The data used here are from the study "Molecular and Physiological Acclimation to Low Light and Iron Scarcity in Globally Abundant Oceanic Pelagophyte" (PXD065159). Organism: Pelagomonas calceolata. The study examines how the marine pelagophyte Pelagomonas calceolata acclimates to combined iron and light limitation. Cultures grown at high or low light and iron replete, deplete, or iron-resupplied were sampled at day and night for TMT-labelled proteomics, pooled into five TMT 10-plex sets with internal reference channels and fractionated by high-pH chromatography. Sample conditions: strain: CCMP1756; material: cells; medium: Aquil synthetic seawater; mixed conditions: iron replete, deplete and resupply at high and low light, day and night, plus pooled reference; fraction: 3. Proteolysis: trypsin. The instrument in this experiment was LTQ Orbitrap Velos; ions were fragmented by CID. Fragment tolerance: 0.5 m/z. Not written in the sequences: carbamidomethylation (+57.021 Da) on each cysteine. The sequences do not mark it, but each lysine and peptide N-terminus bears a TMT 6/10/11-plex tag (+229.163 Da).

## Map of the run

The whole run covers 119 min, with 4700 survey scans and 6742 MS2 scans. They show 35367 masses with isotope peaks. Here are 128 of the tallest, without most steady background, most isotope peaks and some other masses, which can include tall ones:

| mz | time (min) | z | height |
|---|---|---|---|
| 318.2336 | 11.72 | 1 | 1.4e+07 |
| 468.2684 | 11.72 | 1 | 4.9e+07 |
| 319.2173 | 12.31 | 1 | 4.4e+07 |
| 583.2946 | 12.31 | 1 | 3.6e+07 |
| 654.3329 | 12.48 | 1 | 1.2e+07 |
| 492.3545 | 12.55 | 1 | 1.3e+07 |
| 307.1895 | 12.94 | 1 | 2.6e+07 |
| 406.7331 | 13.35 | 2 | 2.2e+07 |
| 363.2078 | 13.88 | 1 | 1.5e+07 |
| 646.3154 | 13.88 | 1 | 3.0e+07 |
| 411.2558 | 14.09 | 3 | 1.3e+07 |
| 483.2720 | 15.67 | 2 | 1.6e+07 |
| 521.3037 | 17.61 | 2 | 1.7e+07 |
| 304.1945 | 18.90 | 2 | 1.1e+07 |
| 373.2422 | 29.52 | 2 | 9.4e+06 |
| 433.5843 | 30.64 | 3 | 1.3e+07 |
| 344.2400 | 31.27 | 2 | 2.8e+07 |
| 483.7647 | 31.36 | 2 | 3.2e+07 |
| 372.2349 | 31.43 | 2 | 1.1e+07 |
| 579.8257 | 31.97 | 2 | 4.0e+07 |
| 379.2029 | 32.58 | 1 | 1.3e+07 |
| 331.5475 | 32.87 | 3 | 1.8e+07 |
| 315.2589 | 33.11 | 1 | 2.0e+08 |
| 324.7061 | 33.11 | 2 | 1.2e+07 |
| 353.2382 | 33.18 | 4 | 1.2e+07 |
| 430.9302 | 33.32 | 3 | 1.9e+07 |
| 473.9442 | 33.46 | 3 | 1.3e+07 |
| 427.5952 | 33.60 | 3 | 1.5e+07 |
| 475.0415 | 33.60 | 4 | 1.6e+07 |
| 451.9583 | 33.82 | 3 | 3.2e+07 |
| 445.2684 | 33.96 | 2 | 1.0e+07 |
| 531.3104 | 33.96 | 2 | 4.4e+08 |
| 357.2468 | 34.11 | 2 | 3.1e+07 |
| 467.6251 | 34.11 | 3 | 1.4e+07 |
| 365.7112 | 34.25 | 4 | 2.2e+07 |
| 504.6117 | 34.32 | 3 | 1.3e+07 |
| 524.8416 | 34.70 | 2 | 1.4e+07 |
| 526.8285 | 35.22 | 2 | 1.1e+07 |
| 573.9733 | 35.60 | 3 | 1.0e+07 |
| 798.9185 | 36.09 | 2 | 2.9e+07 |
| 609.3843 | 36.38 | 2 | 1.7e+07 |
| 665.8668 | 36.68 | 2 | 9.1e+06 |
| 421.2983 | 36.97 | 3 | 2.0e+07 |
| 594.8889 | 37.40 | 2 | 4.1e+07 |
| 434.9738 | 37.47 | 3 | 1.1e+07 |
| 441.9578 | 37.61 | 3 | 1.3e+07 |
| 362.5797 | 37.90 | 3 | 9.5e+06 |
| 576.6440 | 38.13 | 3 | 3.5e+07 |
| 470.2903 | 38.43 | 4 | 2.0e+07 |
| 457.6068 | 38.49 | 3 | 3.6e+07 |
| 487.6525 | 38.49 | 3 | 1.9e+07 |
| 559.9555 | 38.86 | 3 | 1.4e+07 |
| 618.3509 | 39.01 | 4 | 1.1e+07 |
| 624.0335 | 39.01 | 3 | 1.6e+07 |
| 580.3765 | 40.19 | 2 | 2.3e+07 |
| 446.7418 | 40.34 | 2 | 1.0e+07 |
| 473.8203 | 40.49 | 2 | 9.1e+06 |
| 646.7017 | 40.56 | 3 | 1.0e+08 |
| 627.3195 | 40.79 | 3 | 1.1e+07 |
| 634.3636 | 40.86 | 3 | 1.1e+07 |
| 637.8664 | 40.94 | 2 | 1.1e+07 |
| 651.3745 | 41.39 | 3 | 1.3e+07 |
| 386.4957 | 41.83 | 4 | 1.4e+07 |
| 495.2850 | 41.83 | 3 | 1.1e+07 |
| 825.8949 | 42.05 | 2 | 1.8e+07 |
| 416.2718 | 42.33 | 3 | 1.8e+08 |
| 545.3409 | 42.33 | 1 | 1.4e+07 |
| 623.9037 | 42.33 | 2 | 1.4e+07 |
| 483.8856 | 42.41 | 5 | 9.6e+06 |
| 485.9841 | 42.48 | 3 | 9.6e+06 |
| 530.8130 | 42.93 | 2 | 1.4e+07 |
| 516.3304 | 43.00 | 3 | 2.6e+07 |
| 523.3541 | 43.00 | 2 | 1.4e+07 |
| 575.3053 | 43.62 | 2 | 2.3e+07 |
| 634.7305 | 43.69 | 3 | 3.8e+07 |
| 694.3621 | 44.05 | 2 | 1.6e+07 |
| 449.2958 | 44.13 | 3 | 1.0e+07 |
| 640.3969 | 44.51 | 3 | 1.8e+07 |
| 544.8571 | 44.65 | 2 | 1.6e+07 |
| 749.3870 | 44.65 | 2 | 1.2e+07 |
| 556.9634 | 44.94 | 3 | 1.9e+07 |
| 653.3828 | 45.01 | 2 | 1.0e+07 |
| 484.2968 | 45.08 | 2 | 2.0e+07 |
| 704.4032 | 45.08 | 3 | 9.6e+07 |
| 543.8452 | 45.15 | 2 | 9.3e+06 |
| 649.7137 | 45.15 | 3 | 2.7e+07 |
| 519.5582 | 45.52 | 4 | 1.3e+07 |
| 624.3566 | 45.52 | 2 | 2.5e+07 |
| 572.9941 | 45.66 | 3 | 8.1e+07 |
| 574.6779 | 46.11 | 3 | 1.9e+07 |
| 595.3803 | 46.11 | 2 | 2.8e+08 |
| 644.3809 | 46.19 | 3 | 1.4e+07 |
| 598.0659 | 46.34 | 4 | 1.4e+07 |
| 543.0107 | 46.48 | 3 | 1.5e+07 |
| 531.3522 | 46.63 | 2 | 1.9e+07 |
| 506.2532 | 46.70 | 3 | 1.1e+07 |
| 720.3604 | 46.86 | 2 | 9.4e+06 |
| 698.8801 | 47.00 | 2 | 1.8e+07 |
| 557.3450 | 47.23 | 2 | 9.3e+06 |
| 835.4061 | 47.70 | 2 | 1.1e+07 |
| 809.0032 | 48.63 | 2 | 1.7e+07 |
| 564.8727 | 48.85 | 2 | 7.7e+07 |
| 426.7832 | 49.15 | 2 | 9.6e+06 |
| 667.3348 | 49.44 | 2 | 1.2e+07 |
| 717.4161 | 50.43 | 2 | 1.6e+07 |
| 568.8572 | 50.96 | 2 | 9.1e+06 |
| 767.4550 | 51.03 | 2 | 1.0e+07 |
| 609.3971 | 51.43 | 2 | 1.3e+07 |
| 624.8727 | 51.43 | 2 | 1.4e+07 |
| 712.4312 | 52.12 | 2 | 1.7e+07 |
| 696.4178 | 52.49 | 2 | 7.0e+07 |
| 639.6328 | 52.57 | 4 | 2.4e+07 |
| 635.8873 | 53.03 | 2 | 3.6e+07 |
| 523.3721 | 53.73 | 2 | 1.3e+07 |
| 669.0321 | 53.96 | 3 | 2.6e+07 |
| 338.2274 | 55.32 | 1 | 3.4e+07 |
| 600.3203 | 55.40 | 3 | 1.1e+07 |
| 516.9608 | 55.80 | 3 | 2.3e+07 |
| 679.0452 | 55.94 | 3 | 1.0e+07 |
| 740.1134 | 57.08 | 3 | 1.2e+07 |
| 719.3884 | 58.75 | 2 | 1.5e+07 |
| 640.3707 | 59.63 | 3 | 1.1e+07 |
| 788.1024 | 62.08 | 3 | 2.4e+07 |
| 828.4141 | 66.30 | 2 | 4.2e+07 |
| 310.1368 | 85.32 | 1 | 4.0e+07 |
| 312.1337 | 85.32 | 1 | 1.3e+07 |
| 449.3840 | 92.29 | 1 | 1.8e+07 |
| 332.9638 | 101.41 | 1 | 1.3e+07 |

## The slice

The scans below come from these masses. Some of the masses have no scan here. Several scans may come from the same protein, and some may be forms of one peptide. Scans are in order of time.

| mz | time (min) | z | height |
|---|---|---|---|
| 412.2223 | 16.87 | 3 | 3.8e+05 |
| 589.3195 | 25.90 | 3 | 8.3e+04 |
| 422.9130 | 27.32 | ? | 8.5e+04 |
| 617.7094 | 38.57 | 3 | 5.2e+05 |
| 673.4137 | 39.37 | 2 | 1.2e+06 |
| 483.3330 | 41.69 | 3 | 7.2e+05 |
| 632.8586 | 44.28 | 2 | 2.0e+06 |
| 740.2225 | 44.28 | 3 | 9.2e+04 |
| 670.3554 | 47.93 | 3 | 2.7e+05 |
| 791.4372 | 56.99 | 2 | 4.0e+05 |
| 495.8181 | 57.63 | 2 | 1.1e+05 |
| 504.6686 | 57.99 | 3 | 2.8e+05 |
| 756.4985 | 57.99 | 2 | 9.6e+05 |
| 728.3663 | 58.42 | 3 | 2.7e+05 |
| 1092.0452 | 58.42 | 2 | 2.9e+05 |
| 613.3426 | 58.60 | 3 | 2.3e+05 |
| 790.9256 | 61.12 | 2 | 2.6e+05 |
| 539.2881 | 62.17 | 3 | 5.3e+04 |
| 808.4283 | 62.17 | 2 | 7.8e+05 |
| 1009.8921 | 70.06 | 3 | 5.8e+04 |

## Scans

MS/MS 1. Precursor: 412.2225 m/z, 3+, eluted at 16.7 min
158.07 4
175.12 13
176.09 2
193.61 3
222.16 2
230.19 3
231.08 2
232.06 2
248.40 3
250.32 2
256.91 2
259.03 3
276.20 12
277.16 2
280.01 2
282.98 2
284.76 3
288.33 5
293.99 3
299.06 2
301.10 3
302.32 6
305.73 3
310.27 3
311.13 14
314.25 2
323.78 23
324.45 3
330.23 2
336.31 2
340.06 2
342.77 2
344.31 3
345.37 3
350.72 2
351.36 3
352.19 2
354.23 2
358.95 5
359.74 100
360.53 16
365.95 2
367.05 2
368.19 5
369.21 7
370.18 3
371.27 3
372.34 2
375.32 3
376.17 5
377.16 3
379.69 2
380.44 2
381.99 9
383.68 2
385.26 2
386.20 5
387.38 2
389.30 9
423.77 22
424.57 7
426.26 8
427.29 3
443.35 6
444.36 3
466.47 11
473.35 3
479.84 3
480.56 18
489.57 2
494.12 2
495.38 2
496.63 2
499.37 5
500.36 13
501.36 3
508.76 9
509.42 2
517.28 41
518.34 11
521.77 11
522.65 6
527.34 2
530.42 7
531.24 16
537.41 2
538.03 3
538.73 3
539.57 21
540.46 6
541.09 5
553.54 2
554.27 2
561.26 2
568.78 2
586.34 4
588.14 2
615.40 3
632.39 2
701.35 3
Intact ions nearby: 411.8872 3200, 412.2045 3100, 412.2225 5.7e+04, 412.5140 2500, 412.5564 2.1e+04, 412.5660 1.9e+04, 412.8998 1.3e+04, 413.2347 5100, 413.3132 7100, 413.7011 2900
Interpreted peaks: 359.74 = b4++, 517.28 = y4, 423.77 = b5++, 480.56 = b6++, 531.24 = b7++, 500.36 = y4-NH3, 175.12 = y1, 276.20 = y2, 521.77 = b7-H2O++, 518.34 = y4 isotope, 389.30 = y3, 426.26 = b2-NH3, 443.35 = b2, 386.20 = b1, 501.36 = y4-NH3 isotope, 427.29 = b2-NH3 isotope, 632.39 = y5
Best hit: RGCDQLTR (0.99)
From: Kinesin-like protein (PECAL_3P18540, A0A8J2WZ48)

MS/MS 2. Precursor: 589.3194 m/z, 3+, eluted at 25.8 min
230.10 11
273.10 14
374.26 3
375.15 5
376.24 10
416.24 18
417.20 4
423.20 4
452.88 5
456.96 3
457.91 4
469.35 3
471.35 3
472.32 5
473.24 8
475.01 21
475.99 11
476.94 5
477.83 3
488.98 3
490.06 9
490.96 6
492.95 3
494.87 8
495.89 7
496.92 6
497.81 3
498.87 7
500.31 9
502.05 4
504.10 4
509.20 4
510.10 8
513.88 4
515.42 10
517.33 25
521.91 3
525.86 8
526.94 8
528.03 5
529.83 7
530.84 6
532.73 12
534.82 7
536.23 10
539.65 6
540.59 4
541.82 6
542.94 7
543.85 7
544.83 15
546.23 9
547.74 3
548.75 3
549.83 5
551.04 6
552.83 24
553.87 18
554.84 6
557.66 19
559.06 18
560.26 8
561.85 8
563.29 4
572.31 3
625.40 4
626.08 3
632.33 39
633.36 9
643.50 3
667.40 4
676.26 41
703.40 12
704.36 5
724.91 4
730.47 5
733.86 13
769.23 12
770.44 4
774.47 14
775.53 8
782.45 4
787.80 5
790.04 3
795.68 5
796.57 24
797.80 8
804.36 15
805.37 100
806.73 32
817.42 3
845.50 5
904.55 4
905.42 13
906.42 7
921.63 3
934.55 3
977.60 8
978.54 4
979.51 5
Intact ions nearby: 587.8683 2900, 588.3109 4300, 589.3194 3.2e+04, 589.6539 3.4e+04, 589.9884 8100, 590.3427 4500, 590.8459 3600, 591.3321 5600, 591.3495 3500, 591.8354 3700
Interpreted peaks: 676.26 = y11++, 632.33 = b4, 517.33 = b3, 796.57 = b12++, 559.06 = y9-H2O++, 416.24 = b2, 544.83 = b10-H2O++, 774.47 = b6, 733.86 = y12++, 703.40 = b5, 532.73 = y8++, 515.42 = y2-NH3, 633.36 = b4 isotope, 775.53 = b6 isotope, 704.36 = b5 isotope, 845.50 = b7, 417.20 = b2 isotope, 625.40 = y10++, 921.63 = y6
Best hit: ADTDAAASSSQKR (0.99)
From: CSD domain-containing protein (PECAL_6P00190, A0A8J2SXH5)

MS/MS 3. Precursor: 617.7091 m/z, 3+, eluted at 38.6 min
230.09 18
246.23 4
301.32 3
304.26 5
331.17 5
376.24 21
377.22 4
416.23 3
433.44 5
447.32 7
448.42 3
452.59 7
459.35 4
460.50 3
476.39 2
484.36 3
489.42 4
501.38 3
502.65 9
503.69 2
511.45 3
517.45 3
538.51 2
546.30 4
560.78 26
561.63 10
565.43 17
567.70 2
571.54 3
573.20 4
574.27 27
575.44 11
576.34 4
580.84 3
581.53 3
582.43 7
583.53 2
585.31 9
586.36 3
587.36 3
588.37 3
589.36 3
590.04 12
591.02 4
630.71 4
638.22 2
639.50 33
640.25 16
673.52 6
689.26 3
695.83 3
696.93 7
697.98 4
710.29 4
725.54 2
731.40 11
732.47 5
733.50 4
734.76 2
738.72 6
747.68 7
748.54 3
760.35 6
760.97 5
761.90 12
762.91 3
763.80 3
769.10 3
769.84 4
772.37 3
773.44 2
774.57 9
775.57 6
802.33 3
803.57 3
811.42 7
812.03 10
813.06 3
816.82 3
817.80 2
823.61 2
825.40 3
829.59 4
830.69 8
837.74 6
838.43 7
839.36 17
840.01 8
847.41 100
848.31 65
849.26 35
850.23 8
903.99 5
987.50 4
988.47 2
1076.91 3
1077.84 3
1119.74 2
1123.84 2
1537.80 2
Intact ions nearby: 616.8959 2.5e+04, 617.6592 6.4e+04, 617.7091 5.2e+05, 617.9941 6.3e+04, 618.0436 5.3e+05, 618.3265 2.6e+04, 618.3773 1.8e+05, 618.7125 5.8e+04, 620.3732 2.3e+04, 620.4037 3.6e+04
Interpreted peaks: 847.41 = b6, 848.31 = b6 isotope, 639.50 = y8++, 574.27 = b3, 376.24 = y1, 230.09 = b2++, 590.04 = y7++, 575.44 = b3 isotope, 502.65 = y5++, 696.93 = y9++, 760.35 = b5, 760.97 = y10++, 331.17 = b1, 377.22 = y1 isotope
Best hit: TQDVSSTGLKK (0.99)
From: Cytidyltransferase-like domain-containing protein (PECAL_4P22880, A0A8J2SXY9)

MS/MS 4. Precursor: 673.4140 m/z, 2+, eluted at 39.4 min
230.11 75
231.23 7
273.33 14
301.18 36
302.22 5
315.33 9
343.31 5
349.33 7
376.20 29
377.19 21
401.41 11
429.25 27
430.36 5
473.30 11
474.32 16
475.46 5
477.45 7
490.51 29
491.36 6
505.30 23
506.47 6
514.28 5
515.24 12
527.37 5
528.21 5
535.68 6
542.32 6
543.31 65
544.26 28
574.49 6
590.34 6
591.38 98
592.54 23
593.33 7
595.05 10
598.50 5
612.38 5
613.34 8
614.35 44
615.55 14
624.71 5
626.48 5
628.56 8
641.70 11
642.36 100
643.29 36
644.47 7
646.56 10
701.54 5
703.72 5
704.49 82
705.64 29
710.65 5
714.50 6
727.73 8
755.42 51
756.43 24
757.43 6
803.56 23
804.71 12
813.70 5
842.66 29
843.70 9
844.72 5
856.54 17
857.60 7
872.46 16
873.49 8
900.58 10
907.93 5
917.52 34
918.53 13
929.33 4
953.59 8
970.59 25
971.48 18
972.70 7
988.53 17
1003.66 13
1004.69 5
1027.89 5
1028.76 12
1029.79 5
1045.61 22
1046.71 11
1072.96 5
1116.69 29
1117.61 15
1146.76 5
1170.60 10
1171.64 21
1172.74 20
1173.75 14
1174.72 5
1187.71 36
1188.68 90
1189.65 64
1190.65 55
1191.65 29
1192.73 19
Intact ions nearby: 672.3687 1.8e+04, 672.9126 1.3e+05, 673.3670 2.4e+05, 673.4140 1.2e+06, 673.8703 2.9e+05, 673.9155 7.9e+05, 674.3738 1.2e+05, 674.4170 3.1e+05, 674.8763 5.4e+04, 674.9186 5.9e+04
Interpreted peaks: 642.36 = b4, 591.38 = y3, 704.49 = y4, 543.31 = b3, 755.42 = b5, 301.18 = b1, 643.29 = b4 isotope, 917.52 = y6, 376.20 = y1, 705.64 = y4 isotope, 544.26 = b3 isotope, 429.25 = b2, 970.59 = b7, 756.43 = b5 isotope, 592.54 = y3 isotope, 803.56 = y5, 1045.61 = y7, 971.48 = b7 isotope, 856.54 = b6, 273.33 = a1, 918.53 = y6 isotope, 515.24 = a3, 804.71 = y5 isotope, 1046.71 = y7 isotope, 473.30 = y2-NH3, 953.59 = b7-NH3, 857.60 = b6 isotope, 430.36 = b2 isotope
Best hit: AQNVITNK (0.99)
From: Prolyl endopeptidase (PECAL_3P09550, A0A8J2X200)

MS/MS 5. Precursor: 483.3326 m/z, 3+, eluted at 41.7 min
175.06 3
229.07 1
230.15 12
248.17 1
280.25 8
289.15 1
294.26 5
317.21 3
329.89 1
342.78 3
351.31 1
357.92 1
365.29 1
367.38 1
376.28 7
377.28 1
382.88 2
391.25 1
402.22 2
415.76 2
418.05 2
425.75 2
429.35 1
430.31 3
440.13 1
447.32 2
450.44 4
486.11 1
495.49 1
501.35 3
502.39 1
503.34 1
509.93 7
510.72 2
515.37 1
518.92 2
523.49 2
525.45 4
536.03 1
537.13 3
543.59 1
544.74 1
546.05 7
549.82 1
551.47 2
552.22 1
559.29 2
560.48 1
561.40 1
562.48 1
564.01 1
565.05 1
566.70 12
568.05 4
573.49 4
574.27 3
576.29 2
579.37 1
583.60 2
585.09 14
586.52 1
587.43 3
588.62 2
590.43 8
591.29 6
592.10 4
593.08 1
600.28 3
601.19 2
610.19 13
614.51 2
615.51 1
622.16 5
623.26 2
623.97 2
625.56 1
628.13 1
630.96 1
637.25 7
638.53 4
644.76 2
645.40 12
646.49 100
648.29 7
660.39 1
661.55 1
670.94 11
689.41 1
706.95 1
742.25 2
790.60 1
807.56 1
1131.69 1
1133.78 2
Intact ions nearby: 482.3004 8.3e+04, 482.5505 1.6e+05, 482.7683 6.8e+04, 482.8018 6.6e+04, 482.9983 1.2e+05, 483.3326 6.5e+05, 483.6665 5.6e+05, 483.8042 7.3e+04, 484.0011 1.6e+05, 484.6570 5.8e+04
Interpreted peaks: 566.70 = y6++, 509.93 = y5++, 376.28 = y1, 537.13 = b6++, 317.21 = b1, 430.31 = b2, 501.35 = b3, 614.51 = b4, 502.39 = b3 isotope, 377.28 = y1 isotope
Best hit: SIALTKK (0.90)
From: Mg-protoporphyrin IX chelatase (PECAL_2P21940, A0A8J2X0B4)

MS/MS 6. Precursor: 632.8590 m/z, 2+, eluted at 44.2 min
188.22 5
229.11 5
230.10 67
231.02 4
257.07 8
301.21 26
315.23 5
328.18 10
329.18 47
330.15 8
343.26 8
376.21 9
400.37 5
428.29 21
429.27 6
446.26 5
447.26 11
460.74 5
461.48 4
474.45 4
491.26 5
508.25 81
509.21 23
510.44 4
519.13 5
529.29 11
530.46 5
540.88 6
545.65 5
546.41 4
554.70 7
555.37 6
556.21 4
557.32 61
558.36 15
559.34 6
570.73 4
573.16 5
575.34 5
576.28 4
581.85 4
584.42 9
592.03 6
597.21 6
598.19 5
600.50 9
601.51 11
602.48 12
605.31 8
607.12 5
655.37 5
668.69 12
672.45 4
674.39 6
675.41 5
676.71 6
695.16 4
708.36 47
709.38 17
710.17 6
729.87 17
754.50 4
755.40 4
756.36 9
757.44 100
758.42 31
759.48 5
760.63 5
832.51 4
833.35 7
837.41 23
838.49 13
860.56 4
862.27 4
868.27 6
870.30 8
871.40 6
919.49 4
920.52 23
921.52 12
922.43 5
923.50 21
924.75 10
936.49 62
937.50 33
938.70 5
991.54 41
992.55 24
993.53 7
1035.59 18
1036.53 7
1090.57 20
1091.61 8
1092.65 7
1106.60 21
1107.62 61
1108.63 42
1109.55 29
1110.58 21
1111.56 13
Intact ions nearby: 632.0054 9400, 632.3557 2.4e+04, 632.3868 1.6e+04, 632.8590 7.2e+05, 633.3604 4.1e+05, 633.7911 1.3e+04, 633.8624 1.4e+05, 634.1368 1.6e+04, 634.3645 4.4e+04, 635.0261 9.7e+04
Interpreted peaks: 757.44 = b5, 508.25 = y4, 936.49 = y8, 557.32 = b3, 329.18 = b1, 708.36 = y6, 991.54 = b7, 937.50 = y8 isotope, 758.42 = b5 isotope, 301.21 = a1, 992.55 = b7 isotope, 837.41 = y7, 920.52 = b6, 509.21 = y4 isotope, 428.29 = b2, 1090.57 = b8, 709.38 = y6 isotope, 558.36 = b3 isotope, 838.49 = y7 isotope, 921.52 = b6 isotope, 529.29 = a3, 328.18 = y3-NH3, 257.07 = y2-NH3, 1091.61 = b8 isotope, 429.27 = b2 isotope, 400.37 = a2, 491.26 = y4-NH3, 919.49 = y8-NH3
Best hit: VVEAEYAVR (0.98)
From: Aminotransferase class I/classII large domain-containing protein (PCAL00307_LOCUS19401, A0A7S4ECR5)

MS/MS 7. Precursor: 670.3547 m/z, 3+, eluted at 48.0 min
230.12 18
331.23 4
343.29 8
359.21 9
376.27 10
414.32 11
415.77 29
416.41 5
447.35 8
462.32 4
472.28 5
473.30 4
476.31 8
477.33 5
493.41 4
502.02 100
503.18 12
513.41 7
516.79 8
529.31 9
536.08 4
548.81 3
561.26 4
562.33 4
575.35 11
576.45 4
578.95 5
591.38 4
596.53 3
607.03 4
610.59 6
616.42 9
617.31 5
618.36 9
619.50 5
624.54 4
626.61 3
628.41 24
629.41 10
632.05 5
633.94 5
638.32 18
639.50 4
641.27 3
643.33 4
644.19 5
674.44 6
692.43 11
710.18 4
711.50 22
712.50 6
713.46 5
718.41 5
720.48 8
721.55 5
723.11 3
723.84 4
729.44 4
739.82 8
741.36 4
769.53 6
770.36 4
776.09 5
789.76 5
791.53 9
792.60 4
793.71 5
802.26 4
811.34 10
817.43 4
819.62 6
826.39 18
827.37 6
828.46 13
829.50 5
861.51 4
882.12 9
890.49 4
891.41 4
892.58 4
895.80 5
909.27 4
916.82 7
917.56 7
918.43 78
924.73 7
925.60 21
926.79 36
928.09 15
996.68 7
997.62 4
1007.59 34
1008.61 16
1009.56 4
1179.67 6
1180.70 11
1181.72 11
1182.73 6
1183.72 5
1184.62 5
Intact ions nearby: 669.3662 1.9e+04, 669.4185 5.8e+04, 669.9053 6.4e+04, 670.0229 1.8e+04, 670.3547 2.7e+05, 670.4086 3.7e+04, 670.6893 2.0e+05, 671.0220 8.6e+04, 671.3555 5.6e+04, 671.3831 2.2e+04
Interpreted peaks: 502.02 = y9++, 918.43 = b15++, 1007.59 = b7, 415.77 = y7++, 826.39 = y15++, 1008.61 = b7 isotope, 575.35 = y5, 692.43 = b4, 811.34 = b13++, 359.21 = b1, 791.53 = b5, 529.31 = b3, 476.31 = y4, 1179.67 = b9, 769.53 = y14++, 472.28 = b2, 892.58 = b6, 576.45 = y5 isotope, 792.60 = b5 isotope, 331.23 = a1
Best hit: ELGYVTDGDRVVSVDR (0.99)
From: Pyruvate kinase (PECAL_5P20140, A0A8J2SVT4)

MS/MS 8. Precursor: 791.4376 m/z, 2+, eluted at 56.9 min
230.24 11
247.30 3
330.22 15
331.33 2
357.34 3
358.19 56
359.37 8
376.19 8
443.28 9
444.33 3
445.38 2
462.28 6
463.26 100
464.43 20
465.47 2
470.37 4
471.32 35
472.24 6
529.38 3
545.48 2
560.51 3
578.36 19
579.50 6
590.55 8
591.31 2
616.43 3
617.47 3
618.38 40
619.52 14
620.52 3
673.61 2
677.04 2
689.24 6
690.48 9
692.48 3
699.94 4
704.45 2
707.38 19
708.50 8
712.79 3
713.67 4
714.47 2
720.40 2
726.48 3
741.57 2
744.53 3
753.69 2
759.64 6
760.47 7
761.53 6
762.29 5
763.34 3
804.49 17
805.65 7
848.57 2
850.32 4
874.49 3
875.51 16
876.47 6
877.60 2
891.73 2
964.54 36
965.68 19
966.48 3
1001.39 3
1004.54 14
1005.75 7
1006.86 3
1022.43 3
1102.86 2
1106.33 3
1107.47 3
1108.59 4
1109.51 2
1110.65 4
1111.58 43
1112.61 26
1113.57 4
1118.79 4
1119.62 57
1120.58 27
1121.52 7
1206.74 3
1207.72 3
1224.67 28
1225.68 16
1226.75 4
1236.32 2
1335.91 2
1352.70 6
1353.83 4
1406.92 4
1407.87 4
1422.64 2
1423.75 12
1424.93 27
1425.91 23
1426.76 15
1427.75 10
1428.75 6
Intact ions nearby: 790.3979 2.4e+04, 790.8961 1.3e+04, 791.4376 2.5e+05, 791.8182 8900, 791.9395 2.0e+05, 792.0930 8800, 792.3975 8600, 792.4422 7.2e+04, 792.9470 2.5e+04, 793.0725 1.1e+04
Interpreted peaks: 463.26 = y2, 1119.62 = b7, 358.19 = b1, 1111.58 = y7, 618.38 = b3, 964.54 = y6, 471.32 = b2, 1224.67 = y8, 1120.58 = b7 isotope, 1112.61 = y7 isotope, 464.43 = y2 isotope, 965.68 = y6 isotope, 707.38 = y4, 578.36 = y3, 804.49 = b4, 1225.68 = y8 isotope, 875.51 = b5, 330.22 = a1, 1004.54 = b6, 619.52 = b3 isotope, 443.28 = a2, 376.19 = y1, 708.50 = y4 isotope, 359.37 = b1 isotope, 805.65 = b4 isotope, 760.47 = y5-H2O, 579.50 = y3 isotope, 876.47 = b5 isotope, 472.24 = b2 isotope
Best hit: QIFWAEDSK (0.99)
From: Prolyl endopeptidase (PECAL_3P09550, A0A8J2X200)

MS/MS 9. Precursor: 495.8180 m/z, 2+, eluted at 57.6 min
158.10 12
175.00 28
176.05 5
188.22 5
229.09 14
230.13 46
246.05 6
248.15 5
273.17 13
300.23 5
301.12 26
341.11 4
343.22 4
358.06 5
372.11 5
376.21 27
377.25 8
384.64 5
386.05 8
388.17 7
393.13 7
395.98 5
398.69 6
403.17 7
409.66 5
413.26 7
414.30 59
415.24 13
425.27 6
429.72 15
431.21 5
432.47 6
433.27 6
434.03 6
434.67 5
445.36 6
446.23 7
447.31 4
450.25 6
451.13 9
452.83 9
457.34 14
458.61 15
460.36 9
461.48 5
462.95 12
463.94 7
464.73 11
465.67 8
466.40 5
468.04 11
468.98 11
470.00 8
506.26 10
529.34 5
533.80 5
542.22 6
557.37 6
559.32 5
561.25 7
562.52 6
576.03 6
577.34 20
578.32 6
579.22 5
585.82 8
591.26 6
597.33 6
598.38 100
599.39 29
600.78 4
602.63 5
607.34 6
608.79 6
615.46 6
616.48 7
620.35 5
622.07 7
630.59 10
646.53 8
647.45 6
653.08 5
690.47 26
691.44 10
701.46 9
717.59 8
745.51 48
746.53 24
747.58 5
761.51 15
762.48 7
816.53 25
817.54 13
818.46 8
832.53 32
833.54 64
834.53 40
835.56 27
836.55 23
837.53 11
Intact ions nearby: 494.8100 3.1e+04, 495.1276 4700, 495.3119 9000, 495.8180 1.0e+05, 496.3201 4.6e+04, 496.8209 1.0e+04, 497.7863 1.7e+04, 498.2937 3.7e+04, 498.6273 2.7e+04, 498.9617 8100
Interpreted peaks: 598.38 = b4, 414.30 = b2, 745.51 = b5, 599.39 = b4 isotope, 175.00 = y1, 376.21 = y3-NH3, 690.47 = y6, 301.12 = b1, 816.53 = b6, 746.53 = b5 isotope, 577.34 = y5, 457.34 = a3, 229.09 = y2-NH3, 817.54 = b6 isotope, 273.17 = a1, 415.24 = b2 isotope, 158.10 = y1-NH3, 506.26 = y4, 691.44 = y6 isotope, 377.25 = y3-NH3 isotope, 393.13 = y3, 578.32 = y5 isotope
Best hit: ALAIFAR (0.99)
From: phosphoribosylaminoimidazolesuccinocarboxamide synthase (PECAL_4P22730, A0A8J2SXY4)

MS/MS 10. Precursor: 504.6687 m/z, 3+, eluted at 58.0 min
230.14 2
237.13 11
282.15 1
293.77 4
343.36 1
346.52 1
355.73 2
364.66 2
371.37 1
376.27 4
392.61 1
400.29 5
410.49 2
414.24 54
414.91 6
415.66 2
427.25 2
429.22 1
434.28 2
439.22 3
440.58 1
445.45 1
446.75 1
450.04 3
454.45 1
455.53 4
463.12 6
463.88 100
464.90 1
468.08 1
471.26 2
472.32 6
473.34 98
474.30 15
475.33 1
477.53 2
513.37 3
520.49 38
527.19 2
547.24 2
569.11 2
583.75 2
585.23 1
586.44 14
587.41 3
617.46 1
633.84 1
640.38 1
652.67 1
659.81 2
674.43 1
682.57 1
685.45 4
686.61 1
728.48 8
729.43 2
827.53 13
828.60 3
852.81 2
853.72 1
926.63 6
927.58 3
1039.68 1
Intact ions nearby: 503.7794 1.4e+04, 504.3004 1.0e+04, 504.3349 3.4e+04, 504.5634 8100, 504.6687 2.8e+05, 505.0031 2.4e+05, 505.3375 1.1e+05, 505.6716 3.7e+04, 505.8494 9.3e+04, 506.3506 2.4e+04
Interpreted peaks: 463.88 = b7++, 473.34 = y2, 414.24 = b6++, 520.49 = b8++, 474.30 = y2 isotope, 586.44 = y3, 827.53 = b6, 237.13 = y2++, 728.48 = b5, 926.63 = b7, 400.29 = b2, 293.77 = y3++, 685.45 = y4, 376.27 = y1, 513.37 = b3, 587.41 = y3 isotope, 828.60 = b6 isotope, 927.58 = b7 isotope, 569.11 = b9++, 729.43 = b5 isotope, 686.61 = y4 isotope
Best hit: AVLSQVVLPK (0.99)
From: Aminotransferase class I/classII large domain-containing protein (PCAL00307_LOCUS19401, A0A7S4ECR5)

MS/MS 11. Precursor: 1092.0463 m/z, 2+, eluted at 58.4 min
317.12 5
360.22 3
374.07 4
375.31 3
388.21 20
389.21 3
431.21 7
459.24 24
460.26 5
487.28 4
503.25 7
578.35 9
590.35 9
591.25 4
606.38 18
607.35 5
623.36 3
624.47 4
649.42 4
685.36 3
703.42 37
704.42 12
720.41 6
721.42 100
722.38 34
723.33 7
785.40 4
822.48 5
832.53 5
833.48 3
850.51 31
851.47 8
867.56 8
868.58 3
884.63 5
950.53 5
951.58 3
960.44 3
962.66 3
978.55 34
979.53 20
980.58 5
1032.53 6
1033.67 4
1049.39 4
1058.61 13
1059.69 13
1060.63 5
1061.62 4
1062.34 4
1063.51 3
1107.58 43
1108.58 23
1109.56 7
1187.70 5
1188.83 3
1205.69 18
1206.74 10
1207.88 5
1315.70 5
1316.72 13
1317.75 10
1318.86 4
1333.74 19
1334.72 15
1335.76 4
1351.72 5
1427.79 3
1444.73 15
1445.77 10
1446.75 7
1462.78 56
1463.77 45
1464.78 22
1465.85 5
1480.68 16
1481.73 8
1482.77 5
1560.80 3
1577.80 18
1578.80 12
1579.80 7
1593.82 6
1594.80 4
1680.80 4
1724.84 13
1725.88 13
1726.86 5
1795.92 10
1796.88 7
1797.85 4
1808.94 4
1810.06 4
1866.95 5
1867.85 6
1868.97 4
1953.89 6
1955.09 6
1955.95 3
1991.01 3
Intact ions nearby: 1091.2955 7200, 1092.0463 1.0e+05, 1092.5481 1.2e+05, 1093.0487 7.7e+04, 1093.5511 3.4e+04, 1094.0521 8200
Interpreted peaks: 721.42 = b5, 1462.78 = y13, 1463.77 = y13 isotope, 1107.58 = b8, 703.42 = y7, 978.55 = b7, 722.38 = b5 isotope, 850.51 = b6, 459.24 = b3, 1108.58 = b8 isotope, 388.21 = b2, 979.53 = y9, 1333.74 = y12, 1205.69 = y11, 1577.80 = y14, 606.38 = b4, 1480.68 = b11, 1334.72 = y12 isotope, 1444.73 = y13-H2O, 1059.69 = y10-NH3, 1725.88 = y15 isotope, 1316.72 = y12-NH3, 1058.61 = y10-H2O, 1724.84 = y15, 704.42 = y7 isotope, 1578.80 = y14 isotope, 1795.92 = y16, 1206.74 = y11 isotope, 1317.75 = y12-NH3 isotope, 590.35 = y6, 578.35 = a4, 851.47 = b6 isotope, 1481.73 = b11 isotope, 1796.88 = y16 isotope, 503.25 = y5, 1593.82 = b12, 1867.85 = y17 isotope, 460.26 = b3 isotope, 950.53 = a7, 980.58 = y9 isotope, 1060.63 = y10-NH3 isotope, 317.12 = b1, 1866.95 = y17, 607.35 = b4 isotope, 822.48 = a6, 1351.72 = b10, 1315.70 = y12-H2O, 1594.80 = b12 isotope, 591.25 = y6 isotope, 1810.06 = b15 isotope, 1680.80 = b13, 1808.94 = b15, 1560.80 = y14-NH3, 360.22 = a2, 389.21 = b2 isotope, 375.31 = y3, 1991.01 = b17-H2O, 960.44 = b7-H2O, 685.36 = y7-H2O
Best hit: SAAFDEQEPFELSGATVR (0.99)
From: Peptidase M16C associated domain-containing protein (PCAL00307_LOCUS1734, A0A7S3ZKN1)

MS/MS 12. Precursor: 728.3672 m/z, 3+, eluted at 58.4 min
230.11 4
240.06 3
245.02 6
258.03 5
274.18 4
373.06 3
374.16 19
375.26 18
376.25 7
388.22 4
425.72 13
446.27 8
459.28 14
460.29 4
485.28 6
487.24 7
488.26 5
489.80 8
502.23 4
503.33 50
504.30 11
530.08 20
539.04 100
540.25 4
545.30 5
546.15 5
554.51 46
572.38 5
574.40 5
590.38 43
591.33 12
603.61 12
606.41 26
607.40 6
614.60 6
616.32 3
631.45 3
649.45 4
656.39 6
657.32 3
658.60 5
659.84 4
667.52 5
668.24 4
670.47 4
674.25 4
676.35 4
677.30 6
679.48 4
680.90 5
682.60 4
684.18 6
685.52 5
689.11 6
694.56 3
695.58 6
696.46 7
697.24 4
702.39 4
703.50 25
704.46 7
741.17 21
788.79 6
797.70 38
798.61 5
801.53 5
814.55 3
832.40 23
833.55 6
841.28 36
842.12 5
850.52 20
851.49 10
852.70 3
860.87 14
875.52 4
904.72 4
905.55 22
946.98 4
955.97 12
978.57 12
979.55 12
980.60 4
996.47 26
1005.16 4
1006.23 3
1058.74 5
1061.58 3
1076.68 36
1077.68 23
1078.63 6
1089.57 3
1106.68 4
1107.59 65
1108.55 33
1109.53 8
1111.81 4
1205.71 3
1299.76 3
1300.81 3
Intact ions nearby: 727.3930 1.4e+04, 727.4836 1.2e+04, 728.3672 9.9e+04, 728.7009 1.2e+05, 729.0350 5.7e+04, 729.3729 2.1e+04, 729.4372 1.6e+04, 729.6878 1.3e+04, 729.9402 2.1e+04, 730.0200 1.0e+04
The same neutral mass as scan 11, at another charge and at about the same time. The peaks in common include that scan's b7, b8, y3, y5, y6, y7, y9 and y11.
Interpreted peaks: 539.04 = y10++, 1107.59 = b8, 503.33 = y5, 554.51 = b8++, 590.38 = y6, 797.70 = b12++, 1076.68 = y10, 841.28 = b13++, 1108.55 = b8 isotope, 606.41 = b4, 703.50 = y7, 1077.68 = y10 isotope, 741.17 = b11++, 850.52 = b6, 530.08 = y10-H2O++, 375.26 = y3, 459.28 = b3, 425.72 = b6++, 603.61 = y11++, 979.55 = y9, 591.33 = y6 isotope, 978.57 = b7, 504.30 = y5 isotope, 851.49 = b6 isotope, 446.27 = y4, 704.46 = y7 isotope, 607.40 = b4 isotope, 572.38 = y6-H2O, 388.22 = b2, 274.18 = y2, 980.60 = y9 isotope, 676.35 = b10++, 460.29 = b3 isotope, 1089.57 = b8-H2O, 1205.71 = y11
Best hit: SAAFDEQEPFELSGATVR (0.99)
From: Peptidase M16C associated domain-containing protein (PCAL00307_LOCUS1734, A0A7S3ZKN1)

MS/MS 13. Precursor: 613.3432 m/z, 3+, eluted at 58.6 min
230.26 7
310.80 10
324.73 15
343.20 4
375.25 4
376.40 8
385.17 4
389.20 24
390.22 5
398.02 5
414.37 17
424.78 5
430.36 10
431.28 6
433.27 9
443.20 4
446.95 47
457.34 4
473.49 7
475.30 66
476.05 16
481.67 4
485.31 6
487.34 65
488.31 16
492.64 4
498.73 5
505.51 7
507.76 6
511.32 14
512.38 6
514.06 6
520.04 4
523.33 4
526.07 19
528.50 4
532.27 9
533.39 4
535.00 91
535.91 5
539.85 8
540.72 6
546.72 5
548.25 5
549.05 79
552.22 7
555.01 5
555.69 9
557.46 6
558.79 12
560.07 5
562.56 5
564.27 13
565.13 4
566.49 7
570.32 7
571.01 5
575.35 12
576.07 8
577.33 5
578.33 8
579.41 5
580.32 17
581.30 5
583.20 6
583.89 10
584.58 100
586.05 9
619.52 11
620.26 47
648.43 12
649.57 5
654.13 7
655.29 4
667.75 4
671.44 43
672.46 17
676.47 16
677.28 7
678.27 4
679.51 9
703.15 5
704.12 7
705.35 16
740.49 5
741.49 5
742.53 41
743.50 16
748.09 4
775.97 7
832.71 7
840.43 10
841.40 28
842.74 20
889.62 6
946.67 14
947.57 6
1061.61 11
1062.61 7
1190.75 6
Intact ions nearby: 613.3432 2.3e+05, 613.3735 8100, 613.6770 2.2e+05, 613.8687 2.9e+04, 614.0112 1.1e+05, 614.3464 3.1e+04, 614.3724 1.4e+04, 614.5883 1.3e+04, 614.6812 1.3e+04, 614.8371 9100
Interpreted peaks: 584.58 = b9++, 549.05 = b8++, 475.30 = b7++, 487.34 = y5, 620.26 = b10++, 446.95 = b6++, 671.44 = y7, 742.53 = y8, 389.20 = b5++, 672.46 = y7 isotope, 414.37 = b2, 676.47 = b11++, 488.31 = y5 isotope, 743.50 = y8 isotope, 705.35 = b12++, 324.73 = b4++, 511.32 = b3, 946.67 = y10, 648.43 = b4, 575.35 = b9-H2O++, 1061.61 = y11, 430.36 = y4, 775.97 = b14++, 1062.61 = y11 isotope, 889.62 = y9, 1190.75 = y12, 947.57 = y10 isotope, 512.38 = b3 isotope, 740.49 = b13++, 649.57 = b4 isotope, 343.20 = b1
Best hit: LAPHEDGFAALGAALR (0.99)
From: Protein BIG1 (PECAL_2P21320, A0A8J2X098)

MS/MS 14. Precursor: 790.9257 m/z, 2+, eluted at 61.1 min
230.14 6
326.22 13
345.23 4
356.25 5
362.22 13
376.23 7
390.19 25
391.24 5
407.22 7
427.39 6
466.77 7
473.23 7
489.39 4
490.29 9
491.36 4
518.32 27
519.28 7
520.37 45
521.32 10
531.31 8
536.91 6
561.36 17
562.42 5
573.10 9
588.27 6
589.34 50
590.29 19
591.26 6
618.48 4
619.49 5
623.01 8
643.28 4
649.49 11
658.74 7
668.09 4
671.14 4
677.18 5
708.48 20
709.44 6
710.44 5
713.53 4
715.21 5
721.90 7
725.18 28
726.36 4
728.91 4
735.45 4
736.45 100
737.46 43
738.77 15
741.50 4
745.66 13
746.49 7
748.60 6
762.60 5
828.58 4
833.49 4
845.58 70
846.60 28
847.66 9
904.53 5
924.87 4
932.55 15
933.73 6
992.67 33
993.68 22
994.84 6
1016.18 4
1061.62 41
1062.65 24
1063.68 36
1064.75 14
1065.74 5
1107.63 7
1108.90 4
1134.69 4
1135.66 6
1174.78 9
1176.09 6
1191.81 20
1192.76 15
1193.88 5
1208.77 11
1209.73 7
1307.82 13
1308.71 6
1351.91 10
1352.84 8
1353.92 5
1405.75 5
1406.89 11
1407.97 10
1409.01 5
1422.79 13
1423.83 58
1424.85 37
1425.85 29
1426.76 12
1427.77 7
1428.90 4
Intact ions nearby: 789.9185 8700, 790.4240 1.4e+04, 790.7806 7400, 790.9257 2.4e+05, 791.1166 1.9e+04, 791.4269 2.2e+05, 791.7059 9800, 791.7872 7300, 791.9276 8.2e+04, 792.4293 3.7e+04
Interpreted peaks: 736.45 = b4, 845.58 = y7, 589.34 = b3, 520.37 = y4, 737.46 = b4 isotope, 1061.62 = b7, 1063.68 = y9, 992.67 = y8, 846.60 = y7 isotope, 518.32 = b2, 390.19 = b1, 1062.65 = b7 isotope, 993.68 = y8 isotope, 1191.81 = y10, 708.48 = a4, 590.29 = b3 isotope, 561.36 = a3, 1192.76 = y10 isotope, 932.55 = b6, 1064.75 = y9 isotope, 1307.82 = b9, 362.22 = a1, 1208.77 = b8, 1406.89 = b10, 649.49 = y5, 521.32 = y4 isotope, 1407.97 = b10 isotope, 490.29 = a2, 1174.78 = y10-NH3, 1209.73 = b8 isotope, 519.28 = b2 isotope, 748.60 = y6, 933.73 = b6 isotope, 1308.71 = b9 isotope, 391.24 = b1 isotope, 904.53 = a6, 356.25 = y3-NH3, 833.49 = b5, 828.58 = y7-NH3
Best hit: CQAFPVEFVVR (0.99)
From: phosphoribosylaminoimidazolesuccinocarboxamide synthase (PECAL_4P22730, A0A8J2SXY4)

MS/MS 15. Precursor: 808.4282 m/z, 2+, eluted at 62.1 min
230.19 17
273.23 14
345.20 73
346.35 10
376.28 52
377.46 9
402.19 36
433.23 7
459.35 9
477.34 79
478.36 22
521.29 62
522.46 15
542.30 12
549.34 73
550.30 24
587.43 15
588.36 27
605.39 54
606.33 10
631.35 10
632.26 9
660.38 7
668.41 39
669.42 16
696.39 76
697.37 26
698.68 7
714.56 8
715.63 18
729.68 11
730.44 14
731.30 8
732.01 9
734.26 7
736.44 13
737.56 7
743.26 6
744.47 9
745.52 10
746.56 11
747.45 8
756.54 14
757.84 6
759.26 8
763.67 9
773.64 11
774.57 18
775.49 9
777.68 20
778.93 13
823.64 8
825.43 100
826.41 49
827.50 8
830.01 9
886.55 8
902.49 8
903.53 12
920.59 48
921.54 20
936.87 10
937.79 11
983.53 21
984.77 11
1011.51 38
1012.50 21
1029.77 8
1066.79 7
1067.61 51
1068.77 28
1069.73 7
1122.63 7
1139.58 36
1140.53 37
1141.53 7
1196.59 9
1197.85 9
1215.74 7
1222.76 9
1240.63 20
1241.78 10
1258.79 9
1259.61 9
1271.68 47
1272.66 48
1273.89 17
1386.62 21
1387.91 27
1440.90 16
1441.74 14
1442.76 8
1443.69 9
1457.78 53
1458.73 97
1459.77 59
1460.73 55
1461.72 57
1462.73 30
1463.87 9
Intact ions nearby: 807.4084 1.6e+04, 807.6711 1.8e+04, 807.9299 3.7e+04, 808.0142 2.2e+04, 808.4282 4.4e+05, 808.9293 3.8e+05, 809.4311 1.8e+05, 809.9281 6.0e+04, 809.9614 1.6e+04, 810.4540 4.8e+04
Interpreted peaks: 825.43 = b5, 477.34 = y2, 696.39 = b4, 549.34 = b3, 345.20 = b1, 521.29 = a3, 605.39 = y3, 376.28 = y1, 1067.61 = y6, 826.41 = b5 isotope, 920.59 = y5, 1271.68 = y8, 1011.51 = b6, 1139.58 = b7, 402.19 = b2, 1068.77 = y6 isotope, 588.36 = y3-NH3, 697.37 = b4 isotope, 550.30 = b3 isotope, 478.36 = y2 isotope, 1012.50 = b6 isotope, 983.53 = a6, 1240.63 = b8, 921.54 = y5 isotope, 587.43 = y3-H2O, 903.53 = y5-NH3, 1241.78 = b8 isotope, 606.33 = y3 isotope, 377.46 = y1 isotope, 459.35 = y2-H2O, 902.49 = y5-H2O, 1122.63 = b7-NH3
Best hit: DGFFEWQTK (0.99)
From: RxLR effector protein (PECAL_5P18430, A0A8J2X271)

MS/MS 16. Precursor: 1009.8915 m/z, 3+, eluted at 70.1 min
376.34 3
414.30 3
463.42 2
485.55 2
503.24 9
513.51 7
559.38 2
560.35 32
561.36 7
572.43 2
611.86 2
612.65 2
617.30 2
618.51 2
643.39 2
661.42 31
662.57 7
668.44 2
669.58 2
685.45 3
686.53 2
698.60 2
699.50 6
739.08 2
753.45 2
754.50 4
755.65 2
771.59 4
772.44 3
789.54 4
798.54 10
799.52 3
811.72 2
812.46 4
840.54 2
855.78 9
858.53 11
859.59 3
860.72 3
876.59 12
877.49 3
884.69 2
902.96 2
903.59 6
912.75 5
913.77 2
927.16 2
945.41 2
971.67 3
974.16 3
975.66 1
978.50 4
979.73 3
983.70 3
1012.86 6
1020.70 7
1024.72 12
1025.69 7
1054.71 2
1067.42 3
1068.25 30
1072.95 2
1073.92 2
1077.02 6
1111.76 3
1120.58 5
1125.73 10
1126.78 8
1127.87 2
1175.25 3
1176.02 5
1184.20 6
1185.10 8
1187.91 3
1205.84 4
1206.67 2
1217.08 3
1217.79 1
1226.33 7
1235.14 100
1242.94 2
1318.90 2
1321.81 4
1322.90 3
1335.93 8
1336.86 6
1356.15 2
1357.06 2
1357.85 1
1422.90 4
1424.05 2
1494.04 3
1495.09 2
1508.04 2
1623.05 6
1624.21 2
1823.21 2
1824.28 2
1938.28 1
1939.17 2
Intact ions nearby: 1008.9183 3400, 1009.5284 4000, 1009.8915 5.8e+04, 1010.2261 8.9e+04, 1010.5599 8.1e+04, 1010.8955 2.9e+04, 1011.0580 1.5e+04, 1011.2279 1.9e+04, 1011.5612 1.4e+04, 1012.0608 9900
Interpreted peaks: 1235.14 = b23++, 560.35 = y3, 661.42 = y4, 876.59 = y6, 858.53 = y6-H2O, 798.54 = b6, 1125.73 = b10, 855.78 = b16++ or b7, 1335.93 = b12, 1126.78 = b10 isotope, 662.57 = y4 isotope, 561.36 = y3 isotope, 1184.20 = b22++, 1336.86 = b12 isotope, 1623.05 = b15, 912.75 = b8, 771.59 = y5-H2O, 1422.90 = b13, 789.54 = y5, 685.45 = b5, 799.52 = b6 isotope, 877.49 = y6 isotope, 1494.04 = b14, 971.67 = y7-H2O, 376.34 = y1, 772.44 = y5-H2O isotope, 1824.28 = b17 isotope, 1424.05 = b13 isotope, 572.43 = b4, 1624.21 = b15 isotope, 1823.21 = b17, 913.77 = b8 isotope, 686.53 = b5 isotope, 1495.09 = b14 isotope
Best hit: VAGDLLGGVNPISAESLDTLSQTPSK (0.99)
From: Peptidase M16C associated domain-containing protein (PCAL00307_LOCUS1734, A0A7S3ZKN1)

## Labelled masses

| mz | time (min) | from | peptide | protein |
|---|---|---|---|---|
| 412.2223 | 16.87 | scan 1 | RGCDQLTR | Kinesin-like protein (A0A8J2WZ48) |
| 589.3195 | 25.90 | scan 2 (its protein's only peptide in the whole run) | ADTDAAASSSQKR | CSD domain-containing protein (A0A8J2SXH5) (rests on one peptide) |
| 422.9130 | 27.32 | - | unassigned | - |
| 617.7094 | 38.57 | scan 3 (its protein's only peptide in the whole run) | TQDVSSTGLKK | Cytidyltransferase-like domain-containing protein (A0A8J2SXY9) (rests on one peptide) |
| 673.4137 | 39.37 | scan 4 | AQNVITNK | Prolyl endopeptidase (A0A8J2X200) |
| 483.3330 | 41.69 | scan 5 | SIALTKK | Mg-protoporphyrin IX chelatase (A0A8J2X0B4) |
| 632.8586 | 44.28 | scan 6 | VVEAEYAVR | Aminotransferase class I/classII large domain-containing protein (A0A7S4ECR5) |
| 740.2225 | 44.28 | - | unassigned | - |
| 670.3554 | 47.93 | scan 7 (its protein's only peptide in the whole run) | ELGYVTDGDRVVSVDR | Pyruvate kinase (A0A8J2SVT4) (rests on one peptide) |
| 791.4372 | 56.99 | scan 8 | QIFWAEDSK | Prolyl endopeptidase (A0A8J2X200) |
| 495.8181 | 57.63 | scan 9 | ALAIFAR | phosphoribosylaminoimidazolesuccinocarboxamide synthase (A0A8J2SXY4) |
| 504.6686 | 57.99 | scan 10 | AVLSQVVLPK | Aminotransferase class I/classII large domain-containing protein (A0A7S4ECR5) |
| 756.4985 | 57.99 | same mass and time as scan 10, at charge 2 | AVLSQVVLPK | Aminotransferase class I/classII large domain-containing protein (A0A7S4ECR5) |
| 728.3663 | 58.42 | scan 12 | SAAFDEQEPFELSGATVR | Peptidase M16C associated domain-containing protein (A0A7S3ZKN1) |
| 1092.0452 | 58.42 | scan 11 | SAAFDEQEPFELSGATVR | Peptidase M16C associated domain-containing protein (A0A7S3ZKN1) |
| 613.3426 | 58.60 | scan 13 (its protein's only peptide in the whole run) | LAPHEDGFAALGAALR | Protein BIG1 (A0A8J2X098) (rests on one peptide) |
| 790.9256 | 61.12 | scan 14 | CQAFPVEFVVR | phosphoribosylaminoimidazolesuccinocarboxamide synthase (A0A8J2SXY4) |
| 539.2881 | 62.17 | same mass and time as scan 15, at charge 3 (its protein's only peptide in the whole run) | DGFFEWQTK | RxLR effector protein (A0A8J2X271) (rests on one peptide) |
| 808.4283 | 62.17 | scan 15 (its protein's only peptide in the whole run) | DGFFEWQTK | RxLR effector protein (A0A8J2X271) (rests on one peptide) |
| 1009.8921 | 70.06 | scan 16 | VAGDLLGGVNPISAESLDTLSQTPSK | Peptidase M16C associated domain-containing protein (A0A7S3ZKN1) |

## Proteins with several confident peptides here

- Scans 4 and 8: 2 peptides of Prolyl endopeptidase (PECAL_3P09550, A0A8J2X200). These scans cover residues 98-106 and 145-152 of its 665 residues.
- Scans 6 and 10: 2 peptides of Aminotransferase class I/classII large domain-containing protein (PCAL00307_LOCUS19401, A0A7S4ECR5). These scans cover residues 27-35 and 82-91 of its 487 residues.
- Scans 9 and 14: 2 peptides of phosphoribosylaminoimidazolesuccinocarboxamide synthase (PECAL_4P22730, A0A8J2SXY4). These scans cover residues 121-131 and 209-215 of its 345 residues.
- Scans 11, 12 and 16: 2 peptides of Peptidase M16C associated domain-containing protein (PCAL00307_LOCUS1734, A0A7S3ZKN1). These scans cover residues 119-136 and 878-903 of its 1185 residues.